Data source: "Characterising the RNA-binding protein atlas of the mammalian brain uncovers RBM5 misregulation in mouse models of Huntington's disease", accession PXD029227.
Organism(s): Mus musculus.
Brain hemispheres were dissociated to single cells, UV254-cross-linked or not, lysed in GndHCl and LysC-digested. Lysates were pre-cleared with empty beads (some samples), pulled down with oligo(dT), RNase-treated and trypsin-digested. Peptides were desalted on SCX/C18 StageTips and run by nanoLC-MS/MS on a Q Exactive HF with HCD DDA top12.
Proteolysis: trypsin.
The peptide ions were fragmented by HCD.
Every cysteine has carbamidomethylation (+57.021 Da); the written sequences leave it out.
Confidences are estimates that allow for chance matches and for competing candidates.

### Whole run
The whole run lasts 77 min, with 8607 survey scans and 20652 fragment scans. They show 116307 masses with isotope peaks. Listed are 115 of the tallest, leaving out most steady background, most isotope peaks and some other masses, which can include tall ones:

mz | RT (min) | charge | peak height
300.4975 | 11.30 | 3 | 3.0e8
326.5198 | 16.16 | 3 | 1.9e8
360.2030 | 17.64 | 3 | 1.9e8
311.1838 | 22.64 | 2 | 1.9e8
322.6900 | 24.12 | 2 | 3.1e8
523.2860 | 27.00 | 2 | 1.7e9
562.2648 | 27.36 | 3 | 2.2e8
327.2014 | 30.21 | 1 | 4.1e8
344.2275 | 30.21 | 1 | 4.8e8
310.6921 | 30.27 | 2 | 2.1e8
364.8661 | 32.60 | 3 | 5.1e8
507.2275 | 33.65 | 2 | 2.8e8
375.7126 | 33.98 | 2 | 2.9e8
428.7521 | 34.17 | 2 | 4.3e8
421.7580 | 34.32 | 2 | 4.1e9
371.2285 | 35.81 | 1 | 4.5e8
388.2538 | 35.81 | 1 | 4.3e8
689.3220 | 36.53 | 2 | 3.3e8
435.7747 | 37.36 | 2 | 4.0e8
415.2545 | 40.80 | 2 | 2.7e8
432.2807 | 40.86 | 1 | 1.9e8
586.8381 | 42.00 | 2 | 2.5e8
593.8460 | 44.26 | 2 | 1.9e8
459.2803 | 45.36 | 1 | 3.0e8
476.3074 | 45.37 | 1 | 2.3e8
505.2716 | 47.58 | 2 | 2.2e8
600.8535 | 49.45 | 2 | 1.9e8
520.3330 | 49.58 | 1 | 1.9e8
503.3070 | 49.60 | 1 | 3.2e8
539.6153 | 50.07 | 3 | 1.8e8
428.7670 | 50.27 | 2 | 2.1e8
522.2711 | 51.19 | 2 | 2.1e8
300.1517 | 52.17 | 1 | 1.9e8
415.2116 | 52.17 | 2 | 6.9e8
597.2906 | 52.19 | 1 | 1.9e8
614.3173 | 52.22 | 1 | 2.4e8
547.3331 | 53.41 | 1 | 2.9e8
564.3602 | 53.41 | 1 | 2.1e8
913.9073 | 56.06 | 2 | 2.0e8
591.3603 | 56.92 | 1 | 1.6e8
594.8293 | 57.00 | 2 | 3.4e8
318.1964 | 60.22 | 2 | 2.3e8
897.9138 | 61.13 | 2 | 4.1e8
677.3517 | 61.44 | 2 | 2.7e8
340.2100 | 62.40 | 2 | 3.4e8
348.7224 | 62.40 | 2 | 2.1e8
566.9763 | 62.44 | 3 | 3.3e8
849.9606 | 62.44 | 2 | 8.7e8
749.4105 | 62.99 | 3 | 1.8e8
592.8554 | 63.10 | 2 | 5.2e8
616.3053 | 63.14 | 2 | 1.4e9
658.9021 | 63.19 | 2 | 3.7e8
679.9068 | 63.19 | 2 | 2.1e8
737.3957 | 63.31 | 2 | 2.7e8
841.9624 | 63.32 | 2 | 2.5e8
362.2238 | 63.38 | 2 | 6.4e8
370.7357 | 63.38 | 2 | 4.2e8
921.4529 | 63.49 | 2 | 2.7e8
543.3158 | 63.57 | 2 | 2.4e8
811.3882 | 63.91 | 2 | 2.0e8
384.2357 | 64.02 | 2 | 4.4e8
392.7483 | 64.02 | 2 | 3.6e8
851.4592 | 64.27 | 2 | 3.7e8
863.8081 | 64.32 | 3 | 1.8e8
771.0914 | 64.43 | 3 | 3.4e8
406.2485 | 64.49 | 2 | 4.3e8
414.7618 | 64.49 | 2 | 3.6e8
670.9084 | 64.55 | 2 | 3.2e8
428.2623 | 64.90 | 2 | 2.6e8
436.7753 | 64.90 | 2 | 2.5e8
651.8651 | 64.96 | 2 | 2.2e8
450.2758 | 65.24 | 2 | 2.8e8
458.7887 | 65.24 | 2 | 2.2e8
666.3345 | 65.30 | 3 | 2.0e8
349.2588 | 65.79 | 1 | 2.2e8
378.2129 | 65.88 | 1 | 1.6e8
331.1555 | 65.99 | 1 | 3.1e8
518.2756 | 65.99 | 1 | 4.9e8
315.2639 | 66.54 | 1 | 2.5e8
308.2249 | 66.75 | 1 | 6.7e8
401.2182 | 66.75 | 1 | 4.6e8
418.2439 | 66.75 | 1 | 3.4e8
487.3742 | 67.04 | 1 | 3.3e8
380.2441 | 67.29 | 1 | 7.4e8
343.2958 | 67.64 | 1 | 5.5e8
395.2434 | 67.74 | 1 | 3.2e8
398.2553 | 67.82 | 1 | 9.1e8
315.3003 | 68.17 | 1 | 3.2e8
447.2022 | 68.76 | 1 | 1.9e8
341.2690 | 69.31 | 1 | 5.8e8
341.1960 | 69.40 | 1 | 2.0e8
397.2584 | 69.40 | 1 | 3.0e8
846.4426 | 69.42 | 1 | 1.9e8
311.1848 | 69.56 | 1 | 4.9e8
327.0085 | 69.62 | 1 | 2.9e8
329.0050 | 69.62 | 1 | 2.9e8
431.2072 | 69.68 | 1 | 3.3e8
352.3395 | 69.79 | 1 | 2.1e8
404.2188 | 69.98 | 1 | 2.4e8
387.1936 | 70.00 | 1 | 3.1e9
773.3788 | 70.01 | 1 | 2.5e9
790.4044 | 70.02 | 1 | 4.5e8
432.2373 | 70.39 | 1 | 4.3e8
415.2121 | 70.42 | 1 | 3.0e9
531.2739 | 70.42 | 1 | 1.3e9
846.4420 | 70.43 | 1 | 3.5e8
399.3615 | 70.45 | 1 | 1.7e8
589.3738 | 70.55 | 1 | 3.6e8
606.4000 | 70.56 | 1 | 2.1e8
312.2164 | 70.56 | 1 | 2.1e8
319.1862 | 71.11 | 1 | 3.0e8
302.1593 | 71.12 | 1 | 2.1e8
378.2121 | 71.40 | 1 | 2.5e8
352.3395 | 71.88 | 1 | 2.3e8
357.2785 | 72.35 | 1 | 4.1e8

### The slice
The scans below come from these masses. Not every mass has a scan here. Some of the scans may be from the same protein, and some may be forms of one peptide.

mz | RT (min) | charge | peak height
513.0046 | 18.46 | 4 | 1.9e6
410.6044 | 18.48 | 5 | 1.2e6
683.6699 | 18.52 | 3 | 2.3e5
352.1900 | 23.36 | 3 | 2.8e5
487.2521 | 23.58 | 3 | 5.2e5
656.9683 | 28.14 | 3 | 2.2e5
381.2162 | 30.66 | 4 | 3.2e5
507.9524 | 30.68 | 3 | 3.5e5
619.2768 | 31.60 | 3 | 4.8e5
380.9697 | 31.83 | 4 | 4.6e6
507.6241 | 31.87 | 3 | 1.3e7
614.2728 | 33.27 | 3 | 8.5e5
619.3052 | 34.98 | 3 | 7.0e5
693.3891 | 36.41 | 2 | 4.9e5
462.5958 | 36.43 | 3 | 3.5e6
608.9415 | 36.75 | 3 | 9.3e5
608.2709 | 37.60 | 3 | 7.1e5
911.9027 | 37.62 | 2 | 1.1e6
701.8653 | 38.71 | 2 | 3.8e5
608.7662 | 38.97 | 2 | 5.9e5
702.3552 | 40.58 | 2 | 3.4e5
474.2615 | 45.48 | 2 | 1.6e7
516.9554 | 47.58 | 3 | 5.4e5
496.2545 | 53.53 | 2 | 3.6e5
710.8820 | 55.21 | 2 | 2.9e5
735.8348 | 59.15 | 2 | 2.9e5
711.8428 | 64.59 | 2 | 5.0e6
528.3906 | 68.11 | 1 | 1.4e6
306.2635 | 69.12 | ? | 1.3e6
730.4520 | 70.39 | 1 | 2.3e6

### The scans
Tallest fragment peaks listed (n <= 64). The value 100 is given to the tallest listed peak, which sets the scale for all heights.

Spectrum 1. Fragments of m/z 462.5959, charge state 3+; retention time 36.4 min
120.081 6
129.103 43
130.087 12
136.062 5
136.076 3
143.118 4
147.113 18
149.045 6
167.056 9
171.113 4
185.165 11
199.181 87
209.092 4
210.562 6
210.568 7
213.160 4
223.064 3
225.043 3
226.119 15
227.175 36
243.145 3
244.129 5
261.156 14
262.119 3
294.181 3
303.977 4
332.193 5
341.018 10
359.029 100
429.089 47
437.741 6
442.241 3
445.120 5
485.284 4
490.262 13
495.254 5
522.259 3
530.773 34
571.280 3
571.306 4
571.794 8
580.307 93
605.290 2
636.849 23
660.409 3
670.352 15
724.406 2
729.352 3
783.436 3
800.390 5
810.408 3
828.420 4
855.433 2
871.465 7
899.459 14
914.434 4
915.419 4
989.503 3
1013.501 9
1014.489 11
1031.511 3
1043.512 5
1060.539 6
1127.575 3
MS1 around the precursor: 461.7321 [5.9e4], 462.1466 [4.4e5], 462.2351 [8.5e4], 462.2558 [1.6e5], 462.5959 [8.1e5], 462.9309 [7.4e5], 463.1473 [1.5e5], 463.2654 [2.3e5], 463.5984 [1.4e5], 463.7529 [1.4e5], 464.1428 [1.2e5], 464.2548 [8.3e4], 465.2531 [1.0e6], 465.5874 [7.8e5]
Best match: LLVADRIN(+0.98)GTANK
Confidence in the match: 0.99
Labelled peaks:
147.113 y1
261.156 y2
332.193 y3
490.262 y5
605.290 y6
437.741 y8++
989.503 y9
495.254 y9++
1060.539 y10
530.773 y10++
580.307 y11++
636.849 y12++
227.175 b2
129.103 y1-H2O
130.087 y1-NH3
243.145 y2-H2O
244.129 y2-NH3
1043.512 y10-NH3
522.259 y10-NH3++
571.306 y11-H2O++
571.794 y11-NH3++
199.181 a2
143.118 internal VA-CO
171.113 internal VA
185.165 internal LV-CO
213.160 internal LV
442.241 internal VADR

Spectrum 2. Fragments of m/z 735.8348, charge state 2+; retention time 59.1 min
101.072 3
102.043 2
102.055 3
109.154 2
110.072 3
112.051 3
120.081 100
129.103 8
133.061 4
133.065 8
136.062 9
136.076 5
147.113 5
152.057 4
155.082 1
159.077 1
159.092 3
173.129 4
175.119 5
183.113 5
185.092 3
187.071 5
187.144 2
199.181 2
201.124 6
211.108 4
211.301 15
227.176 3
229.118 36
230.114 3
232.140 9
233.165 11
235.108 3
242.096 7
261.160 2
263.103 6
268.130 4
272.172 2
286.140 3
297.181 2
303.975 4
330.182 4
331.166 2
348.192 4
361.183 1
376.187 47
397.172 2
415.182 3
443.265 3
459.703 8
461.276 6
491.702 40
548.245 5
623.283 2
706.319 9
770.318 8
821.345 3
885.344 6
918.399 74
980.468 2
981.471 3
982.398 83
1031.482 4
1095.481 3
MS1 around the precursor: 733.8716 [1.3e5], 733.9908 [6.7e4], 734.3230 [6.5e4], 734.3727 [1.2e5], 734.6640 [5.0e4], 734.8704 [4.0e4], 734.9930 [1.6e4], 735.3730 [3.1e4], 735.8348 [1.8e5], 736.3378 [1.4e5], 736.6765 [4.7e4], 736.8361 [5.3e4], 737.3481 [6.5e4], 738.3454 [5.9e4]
Best match: LDFLPDM(+15.99)M(+31.99)VEGR
Confidence in the match: 0.90
Labelled peaks:
175.119 y1
232.140 y2
361.183 y3
623.283 y5
770.318 y6
885.344 y7
982.398 y8
491.702 y8++
1095.481 y9
548.245 y9++
229.118 b2
376.187 b3
706.319 y6-CH4SO
821.345 y7-CH4SO
918.399 y8-CH4SO
459.703 y8-CH4SO++
1031.482 y9-CH4SO
211.108 b2-H2O
201.124 a2
348.192 a3
159.077 internal EG-CO
187.071 internal EG
233.165 internal FL-CO
235.108 internal DF-CO
261.160 internal FL
263.103 internal DF
268.130 internal VEG-H2O
286.140 internal VEG
102.055 Imm-E
120.081 Imm-F

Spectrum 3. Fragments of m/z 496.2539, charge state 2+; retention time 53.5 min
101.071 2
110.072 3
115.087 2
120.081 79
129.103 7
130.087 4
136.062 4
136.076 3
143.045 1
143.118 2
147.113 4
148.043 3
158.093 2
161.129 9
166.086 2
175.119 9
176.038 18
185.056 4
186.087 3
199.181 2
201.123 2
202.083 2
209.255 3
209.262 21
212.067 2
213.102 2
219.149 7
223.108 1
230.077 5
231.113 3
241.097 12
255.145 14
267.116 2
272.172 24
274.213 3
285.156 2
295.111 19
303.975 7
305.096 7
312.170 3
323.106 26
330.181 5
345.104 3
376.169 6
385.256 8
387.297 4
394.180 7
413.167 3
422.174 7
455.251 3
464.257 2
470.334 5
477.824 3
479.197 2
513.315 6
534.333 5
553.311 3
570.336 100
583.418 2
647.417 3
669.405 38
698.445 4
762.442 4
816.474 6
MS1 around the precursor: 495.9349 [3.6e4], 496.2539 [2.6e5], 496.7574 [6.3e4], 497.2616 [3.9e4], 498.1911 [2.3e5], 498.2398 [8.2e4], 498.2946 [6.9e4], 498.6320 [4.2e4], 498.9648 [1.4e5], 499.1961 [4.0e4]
Best match: (+27.99)-M(+15.99)FVGQIPR
Confidence in the match: 0.90
Labelled peaks:
175.119 y1
272.172 y2
385.256 y3
513.315 y4
570.336 y5
669.405 y6
816.474 y7
176.038 b1
323.106 b2
422.174 b3
479.197 b4
158.093 y1-NH3
255.145 y2-NH3
553.311 y5-NH3
305.096 b2-H2O
148.043 a1
295.111 a2
394.180 a3
464.257 parent-CH4SO++
186.087 internal GQ
285.156 internal VGQ
101.071 Imm-Q
120.081 Imm-F

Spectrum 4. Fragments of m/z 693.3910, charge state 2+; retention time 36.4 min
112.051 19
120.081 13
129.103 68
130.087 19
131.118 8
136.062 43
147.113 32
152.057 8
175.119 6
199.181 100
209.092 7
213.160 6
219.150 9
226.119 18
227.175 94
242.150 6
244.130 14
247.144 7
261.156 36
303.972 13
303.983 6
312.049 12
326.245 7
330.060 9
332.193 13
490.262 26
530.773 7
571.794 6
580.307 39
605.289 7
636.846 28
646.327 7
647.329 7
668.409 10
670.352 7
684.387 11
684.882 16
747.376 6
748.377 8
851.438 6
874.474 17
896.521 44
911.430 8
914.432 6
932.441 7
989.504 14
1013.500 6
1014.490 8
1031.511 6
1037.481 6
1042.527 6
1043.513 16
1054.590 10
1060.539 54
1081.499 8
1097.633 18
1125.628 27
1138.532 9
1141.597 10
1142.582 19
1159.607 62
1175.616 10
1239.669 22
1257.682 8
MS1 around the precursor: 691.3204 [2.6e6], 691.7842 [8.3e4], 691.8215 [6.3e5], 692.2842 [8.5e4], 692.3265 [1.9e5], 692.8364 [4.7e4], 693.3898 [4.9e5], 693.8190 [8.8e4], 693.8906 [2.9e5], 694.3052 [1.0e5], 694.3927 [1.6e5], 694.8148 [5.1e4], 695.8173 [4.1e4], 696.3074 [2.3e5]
The same neutral mass as scan 1, at another charge and at about the same time. Shared peaks include scan 1's y3, y5, y6, y9, y10, y10++, y11++ and y12++.
Best match: LLVADRIN(+0.98)GTANK
Confidence in the match: 0.99
Labelled peaks:
147.113 y1
261.156 y2
332.193 y3
490.262 y5
605.289 y6
874.474 y8
989.504 y9
1060.539 y10
530.773 y10++
1159.607 y11
580.307 y11++
636.846 y12++
227.175 b2
326.245 b3
668.409 b6
896.521 b8
1054.590 b10
1125.628 b11
1239.669 b12
129.103 y1-H2O
130.087 y1-NH3
244.130 y2-NH3
1042.527 y10-H2O
1043.513 y10-NH3
1141.597 y11-H2O
1142.582 y11-NH3
571.794 y11-NH3++
199.181 a2
1097.633 a11
684.387 parent-H2O++
684.882 parent-NH3++
213.160 internal LV

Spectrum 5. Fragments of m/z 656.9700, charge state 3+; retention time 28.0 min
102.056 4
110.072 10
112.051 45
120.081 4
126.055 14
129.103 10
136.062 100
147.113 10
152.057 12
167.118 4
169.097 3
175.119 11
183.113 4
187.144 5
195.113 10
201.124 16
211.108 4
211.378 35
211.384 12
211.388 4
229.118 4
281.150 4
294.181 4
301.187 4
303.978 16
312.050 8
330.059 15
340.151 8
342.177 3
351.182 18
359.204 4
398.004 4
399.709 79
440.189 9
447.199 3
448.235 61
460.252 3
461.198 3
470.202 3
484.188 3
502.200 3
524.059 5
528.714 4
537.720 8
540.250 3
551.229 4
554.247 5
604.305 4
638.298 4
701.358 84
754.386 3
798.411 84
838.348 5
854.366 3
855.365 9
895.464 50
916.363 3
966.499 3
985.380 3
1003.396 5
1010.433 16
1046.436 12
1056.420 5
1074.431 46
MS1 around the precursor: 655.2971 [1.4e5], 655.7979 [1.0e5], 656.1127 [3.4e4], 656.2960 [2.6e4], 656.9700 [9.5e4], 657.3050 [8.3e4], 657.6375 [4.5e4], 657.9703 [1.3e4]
Best match: GTGSHPW(+31.99)TM(+15.99)APPPGSTPSR
Confidence in the match: 0.85
Labelled peaks:
175.119 y1
359.204 y3
460.252 y4
604.305 y6
701.358 y7
351.182 y7++
798.411 y8
399.709 y8++
895.464 y9
448.235 y9++
966.499 y10
440.189 b5
1003.396 b9
502.200 b9++
1074.431 b10
537.720 b10++
342.177 y3-NH3
838.348 b8-H2O
985.380 b9-H2O
1010.433 b10-CH4SO
1056.420 b10-H2O
528.714 b10-H2O++
1046.436 a10
167.118 internal PP-CO
169.097 internal AP
195.113 internal PP
110.072 Imm-H

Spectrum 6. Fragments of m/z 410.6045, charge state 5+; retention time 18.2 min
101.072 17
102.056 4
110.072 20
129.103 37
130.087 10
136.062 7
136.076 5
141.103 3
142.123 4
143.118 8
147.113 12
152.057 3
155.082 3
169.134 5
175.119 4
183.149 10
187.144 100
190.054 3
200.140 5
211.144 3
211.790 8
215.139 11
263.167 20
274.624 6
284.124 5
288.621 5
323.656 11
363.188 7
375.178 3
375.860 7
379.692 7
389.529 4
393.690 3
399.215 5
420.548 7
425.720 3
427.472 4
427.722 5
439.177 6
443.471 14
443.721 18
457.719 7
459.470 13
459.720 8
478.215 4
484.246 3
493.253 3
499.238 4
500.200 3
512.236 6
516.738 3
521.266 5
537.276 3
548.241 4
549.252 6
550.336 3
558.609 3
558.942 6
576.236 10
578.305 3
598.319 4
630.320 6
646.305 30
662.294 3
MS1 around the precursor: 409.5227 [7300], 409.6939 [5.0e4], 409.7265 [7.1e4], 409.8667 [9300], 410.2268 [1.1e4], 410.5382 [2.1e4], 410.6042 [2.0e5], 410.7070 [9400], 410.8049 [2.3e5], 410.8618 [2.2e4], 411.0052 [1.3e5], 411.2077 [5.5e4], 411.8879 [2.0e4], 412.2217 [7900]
Best match: TLPGM(+15.99)HHPIQM(+15.99)KPADSEK
Confidence in the match: 0.90
Labelled peaks:
147.113 y1
363.188 y3
478.215 y4
549.252 y5
646.305 y6
323.656 y6++
630.320 y11++
420.548 y11+++
215.139 b2
129.103 y1-H2O
130.087 y1-NH3
516.738 y9-NH3++
598.319 y11-CH4SO++
187.144 a2
155.082 internal PG
183.149 internal LP-CO
211.144 internal LP
284.124 internal PAD
439.177 internal PGM(+15.99)H
500.200 internal PADSE
576.236 internal PGM(+15.99)HH
101.072 Imm-Q
102.056 Imm-E
110.072 Imm-H

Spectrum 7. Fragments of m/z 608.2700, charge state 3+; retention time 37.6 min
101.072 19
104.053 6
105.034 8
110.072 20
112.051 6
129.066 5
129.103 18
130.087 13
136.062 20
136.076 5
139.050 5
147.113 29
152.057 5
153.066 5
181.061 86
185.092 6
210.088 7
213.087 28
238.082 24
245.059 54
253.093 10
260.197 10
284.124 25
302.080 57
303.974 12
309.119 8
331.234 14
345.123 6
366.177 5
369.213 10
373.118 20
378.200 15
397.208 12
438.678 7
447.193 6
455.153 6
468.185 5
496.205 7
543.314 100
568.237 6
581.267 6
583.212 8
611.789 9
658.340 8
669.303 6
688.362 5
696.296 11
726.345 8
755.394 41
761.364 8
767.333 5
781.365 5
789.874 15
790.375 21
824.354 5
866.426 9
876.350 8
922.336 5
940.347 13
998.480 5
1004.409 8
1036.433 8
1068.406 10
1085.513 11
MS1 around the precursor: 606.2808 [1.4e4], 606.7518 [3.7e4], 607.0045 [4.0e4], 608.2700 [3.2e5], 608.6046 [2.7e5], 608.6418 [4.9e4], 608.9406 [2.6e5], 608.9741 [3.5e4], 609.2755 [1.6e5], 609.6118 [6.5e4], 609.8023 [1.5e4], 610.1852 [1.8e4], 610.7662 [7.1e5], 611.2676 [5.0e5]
Best match: M(+15.99)N(-17.03)GALDHSDQPDPDAIK
Confidence in the match: 0.90
Labelled peaks:
147.113 y1
260.197 y2
331.234 y3
543.314 y5
658.340 y6
755.394 y7
378.200 y7++
998.480 y9
1085.513 y10
611.789 y11++
669.303 y12++
761.364 y14++
789.874 y15++
245.059 b2
302.080 b3
373.118 b4
940.347 b9
1068.406 b10
129.103 y1-H2O
130.087 y1-NH3
866.426 y8-NH3
781.365 y15-NH3++
181.061 b2-CH4SO
238.082 b3-CH4SO
309.119 b4-CH4SO
876.350 b9-CH4SO
922.336 b9-H2O
1004.409 b10-CH4SO
345.123 a4
129.066 internal GA
185.092 internal PD-CO
213.087 internal PD
253.093 internal DH
284.124 internal PDA
366.177 internal LDH
397.208 internal PDAI
455.153 internal DHSD
468.185 internal HSDQ
496.205 internal PDPDA
101.072 Imm-Q
104.053 Imm-M
110.072 Imm-H
790.375 y15++ isotope

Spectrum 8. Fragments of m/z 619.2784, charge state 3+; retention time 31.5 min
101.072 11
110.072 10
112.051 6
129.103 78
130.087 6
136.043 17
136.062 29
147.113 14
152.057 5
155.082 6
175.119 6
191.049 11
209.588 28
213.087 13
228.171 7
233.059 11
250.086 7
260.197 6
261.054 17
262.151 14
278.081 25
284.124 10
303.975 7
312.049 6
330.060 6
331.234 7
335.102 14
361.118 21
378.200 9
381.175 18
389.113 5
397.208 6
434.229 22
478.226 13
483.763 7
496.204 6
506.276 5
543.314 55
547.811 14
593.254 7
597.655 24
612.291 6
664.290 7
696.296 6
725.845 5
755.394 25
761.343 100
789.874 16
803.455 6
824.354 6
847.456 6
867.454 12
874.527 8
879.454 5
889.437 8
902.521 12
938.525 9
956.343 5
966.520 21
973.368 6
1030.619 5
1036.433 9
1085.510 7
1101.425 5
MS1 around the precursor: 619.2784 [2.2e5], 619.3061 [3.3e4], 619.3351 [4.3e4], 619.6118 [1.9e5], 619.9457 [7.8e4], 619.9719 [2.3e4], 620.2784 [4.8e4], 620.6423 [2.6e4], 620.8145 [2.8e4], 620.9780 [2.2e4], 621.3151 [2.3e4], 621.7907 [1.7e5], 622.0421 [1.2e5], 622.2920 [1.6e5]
Relative to scan 7, the neutral mass is about 33.03 Da heavier. The peaks in common include scan 7's y1, y2, y3, y5, y7, y7++, y10 and y15++. Moved by the same mass: that scan's b2 to 278.081, b3 to 335.102, b9 to 973.368, b10 to 1101.425.
Best match: M(+31.99)NGALDHSDQPDPDAIK
Confidence in the match: 0.85
Labelled peaks:
147.113 y1
260.197 y2
331.234 y3
543.314 y5
755.394 y7
378.200 y7++
1085.510 y10
725.845 y13++
789.874 y15++
278.081 b2
335.102 b3
973.368 b9
1101.425 b10
129.103 y1-H2O
130.087 y1-NH3
261.054 b2-NH3
389.113 b4-NH3
956.343 b9-NH3
136.043 a1
250.086 a2
284.124 internal PDA
397.208 internal PDAI
496.204 internal PDPDA
101.072 Imm-Q
110.072 Imm-H

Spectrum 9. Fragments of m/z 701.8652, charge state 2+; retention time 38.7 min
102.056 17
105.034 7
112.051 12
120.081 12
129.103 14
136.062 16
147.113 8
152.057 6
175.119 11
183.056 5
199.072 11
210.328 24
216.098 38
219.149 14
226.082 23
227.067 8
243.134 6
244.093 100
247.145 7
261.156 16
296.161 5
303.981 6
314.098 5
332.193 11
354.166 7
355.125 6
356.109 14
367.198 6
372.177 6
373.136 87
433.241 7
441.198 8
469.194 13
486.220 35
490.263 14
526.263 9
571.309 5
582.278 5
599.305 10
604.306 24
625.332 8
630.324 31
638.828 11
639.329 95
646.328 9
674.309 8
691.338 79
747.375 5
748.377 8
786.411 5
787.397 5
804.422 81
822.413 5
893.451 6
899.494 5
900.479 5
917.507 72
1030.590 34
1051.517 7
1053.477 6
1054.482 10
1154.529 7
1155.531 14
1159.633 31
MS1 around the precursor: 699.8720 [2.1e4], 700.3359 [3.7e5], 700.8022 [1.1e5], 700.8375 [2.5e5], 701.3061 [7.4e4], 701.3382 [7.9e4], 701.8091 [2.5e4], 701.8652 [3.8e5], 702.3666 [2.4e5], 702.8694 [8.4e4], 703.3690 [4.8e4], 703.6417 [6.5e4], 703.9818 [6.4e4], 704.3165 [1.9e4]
Best match: NEELLLSNGTANK
Confidence in the match: 0.99
Labelled peaks:
147.113 y1
261.156 y2
332.193 y3
433.241 y4
490.263 y5
604.306 y6
691.338 y7
804.422 y8
917.507 y9
1030.590 y10
1159.633 y11
244.093 b2
373.136 b3
486.220 b4
599.305 b5
129.103 y1-H2O
674.309 y7-NH3
786.411 y8-H2O
787.397 y8-NH3
899.494 y9-H2O
900.479 y9-NH3
571.309 y11-H2O++
226.082 b2-H2O
227.067 b2-NH3
355.125 b3-H2O
356.109 b3-NH3
469.194 b4-NH3
582.278 b5-NH3
216.098 a2
243.134 internal EL
354.166 internal EEL-H2O
372.177 internal EEL
102.056 Imm-E

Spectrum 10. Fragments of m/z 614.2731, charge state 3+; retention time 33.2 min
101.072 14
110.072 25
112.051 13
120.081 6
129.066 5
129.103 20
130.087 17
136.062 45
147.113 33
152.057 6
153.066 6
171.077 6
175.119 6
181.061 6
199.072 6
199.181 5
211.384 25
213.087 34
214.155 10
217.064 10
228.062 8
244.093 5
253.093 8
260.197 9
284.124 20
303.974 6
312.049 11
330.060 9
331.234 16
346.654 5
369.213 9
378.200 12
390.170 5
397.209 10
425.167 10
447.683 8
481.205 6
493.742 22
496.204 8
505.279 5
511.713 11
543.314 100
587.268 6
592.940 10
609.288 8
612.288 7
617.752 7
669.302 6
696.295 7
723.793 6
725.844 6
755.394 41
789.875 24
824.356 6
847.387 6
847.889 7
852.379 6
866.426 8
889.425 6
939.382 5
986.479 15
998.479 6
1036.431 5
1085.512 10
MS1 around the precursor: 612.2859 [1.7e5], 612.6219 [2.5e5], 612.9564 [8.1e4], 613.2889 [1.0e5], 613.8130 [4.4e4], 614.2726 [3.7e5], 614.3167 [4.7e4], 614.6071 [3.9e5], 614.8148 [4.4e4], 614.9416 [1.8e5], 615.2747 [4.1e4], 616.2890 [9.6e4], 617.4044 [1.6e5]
Against scan 7, this peptide measures about 18.01 Da heavier. Shared peaks include that scan's y3, y5, y7, y7++, y9, y10, y12++ and y15++.
Best match: M(+15.99)N(+0.98)GALDHSDQPDPDAIK
Confidence in the match: 0.99
Labelled peaks:
147.113 y1
260.197 y2
331.234 y3
543.314 y5
755.394 y7
378.200 y7++
998.479 y9
1085.512 y10
669.302 y12++
725.844 y13++
789.875 y15++
847.387 y16++
129.103 y1-H2O
130.087 y1-NH3
866.426 y8-NH3
199.072 b2-CH4SO
592.940 parent-CH4SO+++
244.093 internal N(+0.98)GA
284.124 internal PDA
397.209 internal PDAI
425.167 internal PDPD
496.204 internal PDPDA
609.288 internal PDPDAI
101.072 Imm-Q
110.072 Imm-H
847.889 y16++ isotope

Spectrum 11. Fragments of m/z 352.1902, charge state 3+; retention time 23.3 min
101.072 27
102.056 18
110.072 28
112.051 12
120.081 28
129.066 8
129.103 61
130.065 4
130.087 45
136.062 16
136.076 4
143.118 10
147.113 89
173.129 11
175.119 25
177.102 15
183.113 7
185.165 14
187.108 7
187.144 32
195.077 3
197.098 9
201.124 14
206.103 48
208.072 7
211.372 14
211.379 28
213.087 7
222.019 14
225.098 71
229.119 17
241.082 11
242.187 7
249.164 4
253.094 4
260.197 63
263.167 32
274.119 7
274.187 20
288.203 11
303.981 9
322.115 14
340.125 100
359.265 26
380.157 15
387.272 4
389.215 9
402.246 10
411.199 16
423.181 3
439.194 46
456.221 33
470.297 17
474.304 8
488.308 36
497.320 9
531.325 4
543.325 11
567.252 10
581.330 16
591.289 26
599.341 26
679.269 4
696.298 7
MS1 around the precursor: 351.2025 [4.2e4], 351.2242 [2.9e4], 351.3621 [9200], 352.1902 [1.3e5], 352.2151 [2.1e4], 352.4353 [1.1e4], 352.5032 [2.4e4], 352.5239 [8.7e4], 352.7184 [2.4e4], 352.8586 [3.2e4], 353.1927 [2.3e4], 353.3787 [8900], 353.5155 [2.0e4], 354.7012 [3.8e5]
Best match: SHDVQEVLK
Confidence in the match: 0.99
Labelled peaks:
147.113 y1
260.197 y2
359.265 y3
488.308 y4
225.098 b2
340.125 b3
439.194 b4
567.252 b5
696.298 b6
129.103 y1-H2O
130.087 y1-NH3
242.187 y2-H2O
470.297 y4-H2O
599.341 y5-NH3
322.115 b3-H2O
679.269 b6-NH3
411.199 a4
201.124 internal EV-CO
229.119 internal EV
253.094 internal HD
101.072 Imm-Q
102.056 Imm-E
110.072 Imm-H

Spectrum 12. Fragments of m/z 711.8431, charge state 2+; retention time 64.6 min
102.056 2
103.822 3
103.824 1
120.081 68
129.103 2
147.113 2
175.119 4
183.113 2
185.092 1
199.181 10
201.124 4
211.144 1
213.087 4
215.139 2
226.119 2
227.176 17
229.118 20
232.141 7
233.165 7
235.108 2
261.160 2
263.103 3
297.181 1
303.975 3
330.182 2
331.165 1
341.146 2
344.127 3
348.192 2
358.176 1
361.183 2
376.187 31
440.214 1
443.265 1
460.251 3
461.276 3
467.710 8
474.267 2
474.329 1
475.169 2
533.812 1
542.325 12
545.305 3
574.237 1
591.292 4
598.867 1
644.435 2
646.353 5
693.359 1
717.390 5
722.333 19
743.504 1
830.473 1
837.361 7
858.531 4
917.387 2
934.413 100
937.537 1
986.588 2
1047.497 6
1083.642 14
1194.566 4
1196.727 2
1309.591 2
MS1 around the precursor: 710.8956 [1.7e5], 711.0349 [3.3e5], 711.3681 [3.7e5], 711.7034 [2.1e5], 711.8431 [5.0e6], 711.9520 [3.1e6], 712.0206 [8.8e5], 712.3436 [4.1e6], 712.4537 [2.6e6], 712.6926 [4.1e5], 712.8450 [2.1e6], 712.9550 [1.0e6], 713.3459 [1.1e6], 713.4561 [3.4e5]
Relative to scan 2, the neutral mass is about 47.98 Da lighter. Recurring here: scan 2's b2, b3, y1, y2 and y3. Moved by the same mass, divided by the ion's charge: that scan's y6 to 722.333, y7 to 837.361, y8 to 934.413, y8++ to 467.710, y9 to 1047.497.
Best match: LDFLPDMMVEGR
Confidence in the match: 0.99
Labelled peaks:
175.119 y1
232.141 y2
361.183 y3
460.251 y4
591.292 y5
722.333 y6
837.361 y7
934.413 y8
467.710 y8++
1047.497 y9
1194.566 y10
1309.591 y11
229.118 b2
376.187 b3
917.387 y8-NH3
358.176 b3-H2O
201.124 a2
348.192 a3
185.092 internal PD-CO
211.144 internal LP
213.087 internal PD
233.165 internal FL-CO
235.108 internal DF-CO
261.160 internal FL
263.103 internal DF
344.127 internal PDM
475.169 internal PDMM
574.237 internal PDMMV
102.056 Imm-E
120.081 Imm-F
Likely also present: IIIPQDVGLTILK/2 at m/z 711.95, with y1 147.113, b2 227.176, y4 474.329, y6 644.435, y7 743.504, y8 858.531, y9 986.588, y10 1083.642, y11 1196.727

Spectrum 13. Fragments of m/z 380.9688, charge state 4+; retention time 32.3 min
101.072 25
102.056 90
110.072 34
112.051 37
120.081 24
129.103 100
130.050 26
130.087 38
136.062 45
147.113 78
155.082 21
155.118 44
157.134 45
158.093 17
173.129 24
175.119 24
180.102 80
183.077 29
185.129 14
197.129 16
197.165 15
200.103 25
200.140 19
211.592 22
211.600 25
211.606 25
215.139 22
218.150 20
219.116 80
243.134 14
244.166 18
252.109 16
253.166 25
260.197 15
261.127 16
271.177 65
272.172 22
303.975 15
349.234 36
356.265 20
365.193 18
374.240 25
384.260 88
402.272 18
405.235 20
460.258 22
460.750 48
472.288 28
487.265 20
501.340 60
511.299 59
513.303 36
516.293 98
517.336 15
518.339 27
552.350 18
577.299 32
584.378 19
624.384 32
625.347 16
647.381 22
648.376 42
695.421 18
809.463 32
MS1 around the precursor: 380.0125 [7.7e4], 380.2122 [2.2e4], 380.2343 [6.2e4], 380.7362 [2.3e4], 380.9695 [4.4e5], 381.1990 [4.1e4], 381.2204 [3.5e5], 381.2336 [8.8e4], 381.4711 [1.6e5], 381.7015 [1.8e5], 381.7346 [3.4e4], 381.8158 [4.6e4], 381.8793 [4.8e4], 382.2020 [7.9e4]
Best match: KAALEAQNALHNIK
Confidence in the match: 0.99
Labelled peaks:
147.113 y1
260.197 y2
374.240 y3
511.299 y4
624.384 y5
695.421 y6
809.463 y7
405.235 y7++
200.140 b2
271.177 b3
384.260 b4
513.303 b5
129.103 y1-H2O
130.087 y1-NH3
460.750 y8-NH3++
253.166 b3-H2O
356.265 a4
365.193 internal LHN
101.072 Imm-Q
102.056 Imm-E
110.072 Imm-H

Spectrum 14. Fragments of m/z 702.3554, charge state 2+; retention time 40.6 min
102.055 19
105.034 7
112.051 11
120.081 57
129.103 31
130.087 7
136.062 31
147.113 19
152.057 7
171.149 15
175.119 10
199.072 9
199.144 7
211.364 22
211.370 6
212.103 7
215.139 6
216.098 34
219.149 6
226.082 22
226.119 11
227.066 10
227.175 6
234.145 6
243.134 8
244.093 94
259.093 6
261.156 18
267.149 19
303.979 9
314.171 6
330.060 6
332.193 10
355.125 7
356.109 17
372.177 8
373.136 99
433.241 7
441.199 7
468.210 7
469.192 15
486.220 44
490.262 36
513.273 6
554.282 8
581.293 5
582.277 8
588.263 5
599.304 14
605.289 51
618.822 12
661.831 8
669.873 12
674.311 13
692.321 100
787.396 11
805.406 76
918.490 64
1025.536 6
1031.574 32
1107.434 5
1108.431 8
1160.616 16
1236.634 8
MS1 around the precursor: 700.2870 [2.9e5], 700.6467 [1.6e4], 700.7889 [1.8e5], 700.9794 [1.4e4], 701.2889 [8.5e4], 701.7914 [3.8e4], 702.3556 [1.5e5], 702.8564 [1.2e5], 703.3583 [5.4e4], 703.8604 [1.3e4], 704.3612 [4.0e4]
Against scan 9, the neutral mass is about 0.98 Da heavier. Shared peaks include scan 9's b3, b4, b5, y1, y2, y3, y4 and y5. Shifted by that mass: scan 9's y6 to 605.289, y7 to 692.321, y8 to 805.406, y9 to 918.490, y10 to 1031.574.
Best match: NEELLLSN(+0.98)GTANK
Confidence in the match: 0.99
Labelled peaks:
147.113 y1
261.156 y2
332.193 y3
433.241 y4
490.262 y5
605.289 y6
692.321 y7
805.406 y8
918.490 y9
1031.574 y10
1160.616 y11
244.093 b2
373.136 b3
486.220 b4
599.304 b5
129.103 y1-H2O
130.087 y1-NH3
588.263 y6-NH3
674.311 y7-H2O
787.396 y8-H2O
226.082 b2-H2O
227.066 b2-NH3
355.125 b3-H2O
356.109 b3-NH3
468.210 b4-H2O
469.192 b4-NH3
581.293 b5-H2O
582.277 b5-NH3
216.098 a2
215.139 internal EL-CO
227.175 internal LL
243.134 internal EL
259.093 internal EE
372.177 internal EEL
102.055 Imm-E

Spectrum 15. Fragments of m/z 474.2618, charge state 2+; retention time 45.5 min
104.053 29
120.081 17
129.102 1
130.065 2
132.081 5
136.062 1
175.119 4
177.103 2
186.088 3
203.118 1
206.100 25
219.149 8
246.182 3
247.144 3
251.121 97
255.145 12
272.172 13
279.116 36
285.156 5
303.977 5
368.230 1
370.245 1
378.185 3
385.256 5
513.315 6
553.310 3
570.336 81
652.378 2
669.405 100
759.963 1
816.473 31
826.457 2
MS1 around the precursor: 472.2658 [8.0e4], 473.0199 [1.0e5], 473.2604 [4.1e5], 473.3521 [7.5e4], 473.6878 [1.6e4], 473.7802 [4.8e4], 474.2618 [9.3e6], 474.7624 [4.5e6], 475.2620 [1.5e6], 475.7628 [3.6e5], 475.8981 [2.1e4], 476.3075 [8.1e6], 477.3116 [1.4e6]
Against scan 3, this peptide measures about 43.98 Da lighter. Shared peaks include that scan's y1, y2, y3, y4, y5, y6 and y7. Moved by the same mass: that scan's b2 to 279.116, b3 to 378.185.
Best match: MFVGQIPR
Confidence in the match: 0.99
Labelled peaks:
175.119 y1
272.172 y2
385.256 y3
513.315 y4
570.336 y5
669.405 y6
816.473 y7
279.116 b2
378.185 b3
255.145 y2-NH3
368.230 y3-NH3
553.310 y5-NH3
652.378 y6-NH3
251.121 a2
186.088 internal GQ
219.149 internal FV-CO
247.144 internal FV
285.156 internal VGQ
104.053 Imm-M
120.081 Imm-F

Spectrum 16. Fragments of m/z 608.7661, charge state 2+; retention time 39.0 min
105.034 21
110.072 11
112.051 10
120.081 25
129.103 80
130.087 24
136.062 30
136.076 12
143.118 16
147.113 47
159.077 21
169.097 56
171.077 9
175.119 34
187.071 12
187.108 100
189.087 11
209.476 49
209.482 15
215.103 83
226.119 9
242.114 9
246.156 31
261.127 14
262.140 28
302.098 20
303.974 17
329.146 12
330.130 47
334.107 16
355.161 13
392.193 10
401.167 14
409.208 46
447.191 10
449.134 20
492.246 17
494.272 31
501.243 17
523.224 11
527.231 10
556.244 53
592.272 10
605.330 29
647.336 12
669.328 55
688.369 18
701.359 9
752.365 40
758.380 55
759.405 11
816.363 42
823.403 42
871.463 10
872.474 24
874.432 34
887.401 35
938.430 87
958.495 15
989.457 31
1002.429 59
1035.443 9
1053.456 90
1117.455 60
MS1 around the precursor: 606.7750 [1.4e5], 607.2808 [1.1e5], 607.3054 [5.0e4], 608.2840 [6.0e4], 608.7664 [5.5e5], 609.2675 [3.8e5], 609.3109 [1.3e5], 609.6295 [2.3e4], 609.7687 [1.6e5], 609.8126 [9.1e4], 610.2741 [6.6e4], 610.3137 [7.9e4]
Best match: VDDAM(+15.99)LM(+15.99)FDK
Confidence in the match: 0.99
Labelled peaks:
147.113 y1
262.140 y2
409.208 y3
556.244 y4
669.328 y5
816.363 y6
887.401 y7
1002.429 y8
1117.455 y9
215.103 b2
330.130 b3
401.167 b4
129.103 y1-H2O
130.087 y1-NH3
492.246 y4-CH4SO
605.330 y5-CH4SO
752.365 y6-CH4SO
823.403 y7-CH4SO
938.430 y8-CH4SO
1053.456 y9-CH4SO
187.108 a2
302.098 internal DDA
334.107 internal DAM(+15.99)
447.191 internal DAM(+15.99)L
449.134 internal DDAM(+15.99)
523.224 internal LM(+15.99)FD
120.081 Imm-F

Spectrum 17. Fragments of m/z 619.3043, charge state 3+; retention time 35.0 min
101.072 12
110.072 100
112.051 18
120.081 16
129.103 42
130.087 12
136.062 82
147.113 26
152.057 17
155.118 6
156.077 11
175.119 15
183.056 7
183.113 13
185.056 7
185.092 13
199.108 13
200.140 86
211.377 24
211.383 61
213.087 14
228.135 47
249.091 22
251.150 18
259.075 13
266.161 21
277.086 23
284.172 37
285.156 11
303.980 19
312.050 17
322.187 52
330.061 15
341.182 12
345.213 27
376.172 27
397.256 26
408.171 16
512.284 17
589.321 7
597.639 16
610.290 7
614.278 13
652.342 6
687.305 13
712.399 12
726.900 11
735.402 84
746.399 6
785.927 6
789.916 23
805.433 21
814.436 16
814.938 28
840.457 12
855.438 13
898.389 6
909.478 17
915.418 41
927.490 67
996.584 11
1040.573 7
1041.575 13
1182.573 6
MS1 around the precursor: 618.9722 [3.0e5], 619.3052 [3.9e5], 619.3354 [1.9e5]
Best match: no confident match

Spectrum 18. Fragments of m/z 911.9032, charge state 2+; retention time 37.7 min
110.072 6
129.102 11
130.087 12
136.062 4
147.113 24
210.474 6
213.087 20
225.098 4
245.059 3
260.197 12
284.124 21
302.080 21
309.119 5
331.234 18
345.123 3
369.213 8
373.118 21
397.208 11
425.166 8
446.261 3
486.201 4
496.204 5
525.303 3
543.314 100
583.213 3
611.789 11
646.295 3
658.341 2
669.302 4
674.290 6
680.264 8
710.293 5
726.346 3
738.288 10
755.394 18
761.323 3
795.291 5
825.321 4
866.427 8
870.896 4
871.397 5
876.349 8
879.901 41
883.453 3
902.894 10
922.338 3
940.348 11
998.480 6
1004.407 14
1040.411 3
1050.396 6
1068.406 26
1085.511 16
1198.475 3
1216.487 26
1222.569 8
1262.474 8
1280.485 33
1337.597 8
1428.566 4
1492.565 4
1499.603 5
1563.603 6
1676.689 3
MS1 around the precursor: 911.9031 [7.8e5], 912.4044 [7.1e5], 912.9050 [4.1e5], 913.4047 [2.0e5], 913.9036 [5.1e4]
Same neutral mass as scan 7, in a different charge state and at about the same time. The peaks in common include scan 7's y3, y5, y6, y7, y9, y10, y11++ and y12++.
Best match: M(+15.99)N(-17.03)GALDHSDQPDPDAIK
Confidence in the match: 0.75
Labelled peaks:
147.113 y1
260.197 y2
331.234 y3
446.261 y4
543.314 y5
658.341 y6
755.394 y7
883.453 y8
998.480 y9
1085.511 y10
1222.569 y11
611.789 y11++
1337.597 y12
669.302 y12++
245.059 b2
302.080 b3
373.118 b4
486.201 b5
738.288 b7
825.321 b8
940.348 b9
1068.406 b10
1280.485 b12
1492.565 b14
1563.603 b15
1676.689 b16
129.102 y1-H2O
130.087 y1-NH3
525.303 y5-H2O
866.427 y8-NH3
309.119 b4-CH4SO
583.213 b6-H2O
674.290 b7-CH4SO
761.323 b8-CH4SO
876.349 b9-CH4SO
922.338 b9-H2O
1004.407 b10-CH4SO
1050.396 b10-H2O
1216.487 b12-CH4SO
1262.474 b12-H2O
680.264 b13-H2O++
1428.566 b14-CH4SO
1499.603 b15-CH4SO
345.123 a4
710.293 a7
1040.411 a10
879.901 parent-CH4SO++
902.894 parent-H2O++
213.087 internal PD
225.098 internal HS
284.124 internal PDA
397.208 internal PDAI
425.166 internal PDPD
496.204 internal PDPDA
110.072 Imm-H

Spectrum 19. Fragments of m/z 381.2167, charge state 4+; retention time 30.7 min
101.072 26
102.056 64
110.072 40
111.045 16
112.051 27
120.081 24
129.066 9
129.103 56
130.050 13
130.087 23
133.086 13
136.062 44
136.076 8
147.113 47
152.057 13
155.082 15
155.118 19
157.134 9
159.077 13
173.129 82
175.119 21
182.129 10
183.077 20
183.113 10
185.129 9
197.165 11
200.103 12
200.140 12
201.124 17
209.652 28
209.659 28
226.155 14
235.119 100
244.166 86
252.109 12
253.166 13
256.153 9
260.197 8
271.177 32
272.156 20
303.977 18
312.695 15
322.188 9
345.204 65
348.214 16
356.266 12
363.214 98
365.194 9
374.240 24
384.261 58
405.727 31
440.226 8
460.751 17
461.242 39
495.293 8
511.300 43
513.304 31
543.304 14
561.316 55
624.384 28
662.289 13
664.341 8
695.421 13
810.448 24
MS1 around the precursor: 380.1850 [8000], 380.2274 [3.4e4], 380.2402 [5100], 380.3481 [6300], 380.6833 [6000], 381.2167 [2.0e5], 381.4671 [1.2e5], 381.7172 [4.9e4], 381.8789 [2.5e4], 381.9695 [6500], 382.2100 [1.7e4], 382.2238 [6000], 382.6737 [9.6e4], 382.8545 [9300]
Relative to scan 13, the neutral mass is about 0.99 Da heavier. The peaks in common include that scan's b4, b5, y1, y2, y3, y4, y5 and y6. Shifted by that mass, divided by the ion's charge: scan 13's y7 to 810.448, y7++ to 405.727.
Best match: KAALEAQN(+0.98)ALHNIK
Confidence in the match: 0.99
Labelled peaks:
147.113 y1
260.197 y2
374.240 y3
511.300 y4
256.153 y4++
624.384 y5
312.695 y5++
695.421 y6
348.214 y6++
810.448 y7
405.727 y7++
200.140 b2
271.177 b3
384.261 b4
513.304 b5
129.103 y1-H2O
130.087 y1-NH3
461.242 y8-NH3++
182.129 b2-H2O
183.113 b2-NH3
253.166 b3-H2O
495.293 b5-H2O
356.266 a4
322.188 internal ALH
365.194 internal LHN
101.072 Imm-Q
102.056 Imm-E
110.072 Imm-H

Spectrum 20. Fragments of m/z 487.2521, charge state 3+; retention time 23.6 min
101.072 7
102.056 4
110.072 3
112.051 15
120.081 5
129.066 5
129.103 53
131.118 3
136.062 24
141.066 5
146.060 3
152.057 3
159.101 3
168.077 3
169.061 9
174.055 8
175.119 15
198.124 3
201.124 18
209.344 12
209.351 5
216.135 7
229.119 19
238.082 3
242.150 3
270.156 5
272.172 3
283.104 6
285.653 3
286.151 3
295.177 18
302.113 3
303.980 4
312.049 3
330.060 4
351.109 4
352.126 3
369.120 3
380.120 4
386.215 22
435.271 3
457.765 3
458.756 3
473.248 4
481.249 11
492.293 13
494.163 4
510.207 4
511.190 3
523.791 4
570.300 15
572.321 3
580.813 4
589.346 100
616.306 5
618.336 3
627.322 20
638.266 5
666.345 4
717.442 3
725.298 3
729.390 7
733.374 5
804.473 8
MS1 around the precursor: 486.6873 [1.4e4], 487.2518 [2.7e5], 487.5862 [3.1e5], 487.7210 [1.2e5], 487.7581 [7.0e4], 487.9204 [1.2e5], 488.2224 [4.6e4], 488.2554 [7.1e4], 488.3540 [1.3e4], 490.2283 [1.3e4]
Best match: QGNNNQSKPGFLR
Confidence in the match: 0.99
Labelled peaks:
175.119 y1
435.271 y3
492.293 y4
589.346 y5
295.177 y5++
717.442 y6
804.473 y7
523.791 y9++
580.813 y10++
666.345 y12++
572.321 y5-NH3
457.765 y8-H2O++
168.077 b2-H2O
169.061 b2-NH3
283.104 b3-NH3
510.207 b5-H2O
511.190 b5-NH3
638.266 b6-H2O
725.298 b7-H2O
101.072 a1
481.249 parent-H2O+++
198.124 internal SK-H2O
216.135 internal SK
120.081 Imm-F

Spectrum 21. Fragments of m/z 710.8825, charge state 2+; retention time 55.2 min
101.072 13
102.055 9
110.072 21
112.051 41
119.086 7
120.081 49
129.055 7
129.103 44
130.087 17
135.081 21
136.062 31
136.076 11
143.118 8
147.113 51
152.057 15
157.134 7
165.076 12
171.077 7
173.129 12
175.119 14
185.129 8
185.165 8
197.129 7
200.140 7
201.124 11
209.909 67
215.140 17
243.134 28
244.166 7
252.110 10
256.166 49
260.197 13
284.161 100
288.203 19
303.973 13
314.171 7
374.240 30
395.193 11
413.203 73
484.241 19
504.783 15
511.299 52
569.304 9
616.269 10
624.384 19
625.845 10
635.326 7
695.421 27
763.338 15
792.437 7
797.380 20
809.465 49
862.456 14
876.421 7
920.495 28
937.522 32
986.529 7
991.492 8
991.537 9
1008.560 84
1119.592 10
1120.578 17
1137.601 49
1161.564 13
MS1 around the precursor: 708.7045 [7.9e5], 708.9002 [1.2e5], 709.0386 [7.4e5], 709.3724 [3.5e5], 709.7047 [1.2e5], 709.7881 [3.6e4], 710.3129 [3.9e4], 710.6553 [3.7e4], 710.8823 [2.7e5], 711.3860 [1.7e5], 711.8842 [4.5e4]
Against scan 13, this peptide measures about 100.10 Da lighter. Recurring here: scan 13's y1, y2, y3, y4, y5, y6 and y7. Shifted by that mass: that scan's b3 to 171.077 (b2 here), b4 to 284.161 (b3 here), b5 to 413.203 (b4 here).
Best match: (+27.99)-AALEAQNALHNIK
Confidence in the match: 0.90
Labelled peaks:
147.113 y1
260.197 y2
374.240 y3
511.299 y4
624.384 y5
695.421 y6
809.465 y7
937.522 y8
1008.560 y9
504.783 y9++
1137.601 y10
569.304 y10++
625.845 y11++
171.077 b2
284.161 b3
413.203 b4
484.241 b5
797.380 b8
1161.564 b11
129.103 y1-H2O
130.087 y1-NH3
792.437 y7-NH3
920.495 y8-NH3
991.537 y9-NH3
1119.592 y10-H2O
1120.578 y10-NH3
395.193 b4-H2O
256.166 a3
157.134 internal AL-CO
185.129 internal AL
215.140 internal LE-CO
243.134 internal LE
252.110 internal HN
314.171 internal ALE
101.072 Imm-Q
102.055 Imm-E
110.072 Imm-H

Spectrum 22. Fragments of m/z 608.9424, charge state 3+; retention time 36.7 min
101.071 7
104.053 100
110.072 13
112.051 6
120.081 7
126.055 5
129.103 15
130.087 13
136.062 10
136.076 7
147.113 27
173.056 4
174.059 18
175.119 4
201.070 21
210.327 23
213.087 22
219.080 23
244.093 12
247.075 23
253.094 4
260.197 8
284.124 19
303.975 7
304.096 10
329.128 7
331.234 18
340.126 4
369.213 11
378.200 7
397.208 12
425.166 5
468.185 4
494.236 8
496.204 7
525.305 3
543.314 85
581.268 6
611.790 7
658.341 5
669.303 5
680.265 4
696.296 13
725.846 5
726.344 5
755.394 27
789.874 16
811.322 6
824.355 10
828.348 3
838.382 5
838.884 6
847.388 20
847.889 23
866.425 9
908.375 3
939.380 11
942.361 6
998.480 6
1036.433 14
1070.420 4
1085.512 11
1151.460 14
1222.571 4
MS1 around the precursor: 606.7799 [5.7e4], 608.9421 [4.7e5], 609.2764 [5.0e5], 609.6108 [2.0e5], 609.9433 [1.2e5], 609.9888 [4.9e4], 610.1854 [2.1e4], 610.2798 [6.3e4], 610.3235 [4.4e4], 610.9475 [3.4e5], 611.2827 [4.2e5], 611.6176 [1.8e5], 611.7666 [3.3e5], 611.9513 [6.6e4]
Relative to scan 10, the neutral mass is about 15.99 Da lighter. The peaks in common include scan 10's y7, y7++, y9, y10, y12++, y13++, y15++ and y16++.
Best match: MN(+0.98)GALDHSDQPDPDAIK
Confidence in the match: 0.99
Labelled peaks:
147.113 y1
260.197 y2
331.234 y3
543.314 y5
658.341 y6
755.394 y7
378.200 y7++
998.480 y9
1085.512 y10
1222.571 y11
611.790 y11++
669.303 y12++
725.846 y13++
789.874 y15++
847.388 y16++
247.075 b2
304.096 b3
942.361 b9
1070.420 b10
129.103 y1-H2O
130.087 y1-NH3
525.305 y5-H2O
866.425 y8-NH3
838.382 y16-H2O++
219.080 a2
173.056 internal N(+0.98)G
213.087 internal PD
244.093 internal DQ
253.094 internal DH
284.124 internal PDA
340.126 internal DHS
397.208 internal PDAI
425.166 internal PDPD
468.185 internal HSDQ
496.204 internal PDPDA
101.071 Imm-Q
104.053 Imm-M
110.072 Imm-H
726.344 y13++ isotope
838.884 y16-H2O++ isotope
847.889 y16++ isotope

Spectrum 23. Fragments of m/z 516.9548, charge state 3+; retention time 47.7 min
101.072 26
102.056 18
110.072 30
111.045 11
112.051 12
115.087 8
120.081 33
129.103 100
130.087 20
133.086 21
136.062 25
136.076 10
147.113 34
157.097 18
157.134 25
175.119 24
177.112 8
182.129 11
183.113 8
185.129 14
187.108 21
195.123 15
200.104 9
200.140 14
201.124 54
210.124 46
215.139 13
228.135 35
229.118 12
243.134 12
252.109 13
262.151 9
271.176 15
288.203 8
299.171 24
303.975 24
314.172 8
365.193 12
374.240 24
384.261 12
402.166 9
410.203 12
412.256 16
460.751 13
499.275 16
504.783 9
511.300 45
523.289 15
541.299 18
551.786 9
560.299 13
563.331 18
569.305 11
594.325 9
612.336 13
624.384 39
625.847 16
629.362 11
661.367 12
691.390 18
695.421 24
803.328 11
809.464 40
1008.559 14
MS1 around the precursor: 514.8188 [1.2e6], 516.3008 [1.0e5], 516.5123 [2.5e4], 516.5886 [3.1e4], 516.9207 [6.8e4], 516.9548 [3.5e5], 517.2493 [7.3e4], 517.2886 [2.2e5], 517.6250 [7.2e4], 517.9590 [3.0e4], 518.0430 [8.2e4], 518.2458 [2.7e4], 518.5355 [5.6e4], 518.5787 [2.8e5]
Relative to scan 13, the neutral mass is about 28.00 Da heavier. Shared peaks include scan 13's y1, y3, y4, y5, y6 and y7. Moved by the same mass: scan 13's b2 to 228.135, b3 to 299.171, b4 to 412.256, b5 to 541.299.
Best match: (+27.99)-KAALEAQNALHNIK
Confidence in the match: 0.90
Labelled peaks:
147.113 y1
374.240 y3
511.300 y4
624.384 y5
695.421 y6
809.464 y7
1008.559 y9
504.783 y9++
569.305 y10++
625.847 y11++
661.367 y12++
157.097 b1
228.135 b2
299.171 b3
412.256 b4
541.299 b5
612.336 b6
130.087 y1-NH3
460.751 y8-NH3++
560.299 y10-H2O++
210.124 b2-H2O
523.289 b5-H2O
594.325 b6-H2O
129.103 a1
200.140 a2
271.176 a3
384.261 a4
157.134 internal AL-CO
185.129 internal AL
200.104 internal AQ
215.139 internal LE-CO
243.134 internal LE
252.109 internal HN
314.172 internal ALE
365.193 internal LHN
101.072 Imm-Q
102.056 Imm-E
110.072 Imm-H

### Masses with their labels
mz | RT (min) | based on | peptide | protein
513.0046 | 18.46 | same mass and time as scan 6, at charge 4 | TLPGM(+15.99)HHPIQM(+15.99)KPADSEK | Celf2
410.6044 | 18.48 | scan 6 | TLPGM(+15.99)HHPIQM(+15.99)KPADSEK | Celf2
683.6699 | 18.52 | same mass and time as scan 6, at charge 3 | TLPGM(+15.99)HHPIQM(+15.99)KPADSEK | Celf2
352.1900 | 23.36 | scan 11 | SHDVQEVLK | Rbm27
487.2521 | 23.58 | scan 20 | QGNNNQSKPGFLR | Rbm27
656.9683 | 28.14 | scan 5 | GTGSHPW(+31.99)TM(+15.99)APPPGSTPSR | Msi1
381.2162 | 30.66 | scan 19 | KAALEAQN(+0.98)ALHNIK | Celf2
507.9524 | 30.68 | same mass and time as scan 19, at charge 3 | KAALEAQN(+0.98)ALHNIK | Celf2
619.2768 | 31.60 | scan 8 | M(+31.99)NGALDHSDQPDPDAIK | Celf2
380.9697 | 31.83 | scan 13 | KAALEAQNALHNIK | Celf2
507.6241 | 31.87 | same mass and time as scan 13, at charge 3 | KAALEAQNALHNIK | Celf2
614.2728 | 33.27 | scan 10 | M(+15.99)N(+0.98)GALDHSDQPDPDAIK | Celf2
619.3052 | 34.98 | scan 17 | unknown | -
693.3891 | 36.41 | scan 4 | LLVADRIN(+0.98)GTANK | Celf2
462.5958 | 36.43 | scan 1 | LLVADRIN(+0.98)GTANK | Celf2
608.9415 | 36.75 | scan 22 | MN(+0.98)GALDHSDQPDPDAIK | Celf2
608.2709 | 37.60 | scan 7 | M(+15.99)N(-17.03)GALDHSDQPDPDAIK | Celf2
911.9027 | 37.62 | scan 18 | M(+15.99)N(-17.03)GALDHSDQPDPDAIK (uncertain) | Celf2, if the peptide is right
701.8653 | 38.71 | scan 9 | NEELLLSNGTANK | Celf2
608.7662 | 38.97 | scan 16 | VDDAM(+15.99)LM(+15.99)FDK | Msi1
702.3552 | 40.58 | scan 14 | NEELLLSN(+0.98)GTANK | Celf2
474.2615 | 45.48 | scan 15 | MFVGQIPR | Celf2
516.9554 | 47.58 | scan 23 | (+27.99)-KAALEAQNALHNIK | Celf2
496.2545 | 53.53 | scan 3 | (+27.99)-M(+15.99)FVGQIPR | Celf2
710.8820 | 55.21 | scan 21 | (+27.99)-AALEAQNALHNIK | Celf2
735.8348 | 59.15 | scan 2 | LDFLPDM(+15.99)M(+31.99)VEGR | Celf2
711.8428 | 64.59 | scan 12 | LDFLPDMMVEGR | Celf2
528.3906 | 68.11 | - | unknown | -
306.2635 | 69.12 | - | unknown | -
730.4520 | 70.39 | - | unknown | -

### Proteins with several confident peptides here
- Scans 1, 2, 4 and 12: 2 peptides of CUGBP, Elav-like family member 2 (Celf2, A0AAA9WVX7). These scans cover residues 7-31 of its 519 residues.
- Scans 3, 6, 7, 8, 9, 10, 13, 14, 15, 19, 21, 22 and 23: 6 peptides of CUGBP Elav-like family member 2 (Celf2, Q9Z0H4). These scans cover residues 12-49 and 94-125 of its 508 residues. Scan 18 may belong here too.
- Scans 5 and 16: 2 peptides of RNA-binding protein Musashi homolog 1 (Msi1, Q61474). These scans cover residues 135-144 and 285-303 of its 362 residues.
- Scans 11 and 20: 2 peptides of RNA-binding protein 27 (Rbm27, Q5SFM8). These scans cover residues 581-593 and 807-815 of its 1060 residues.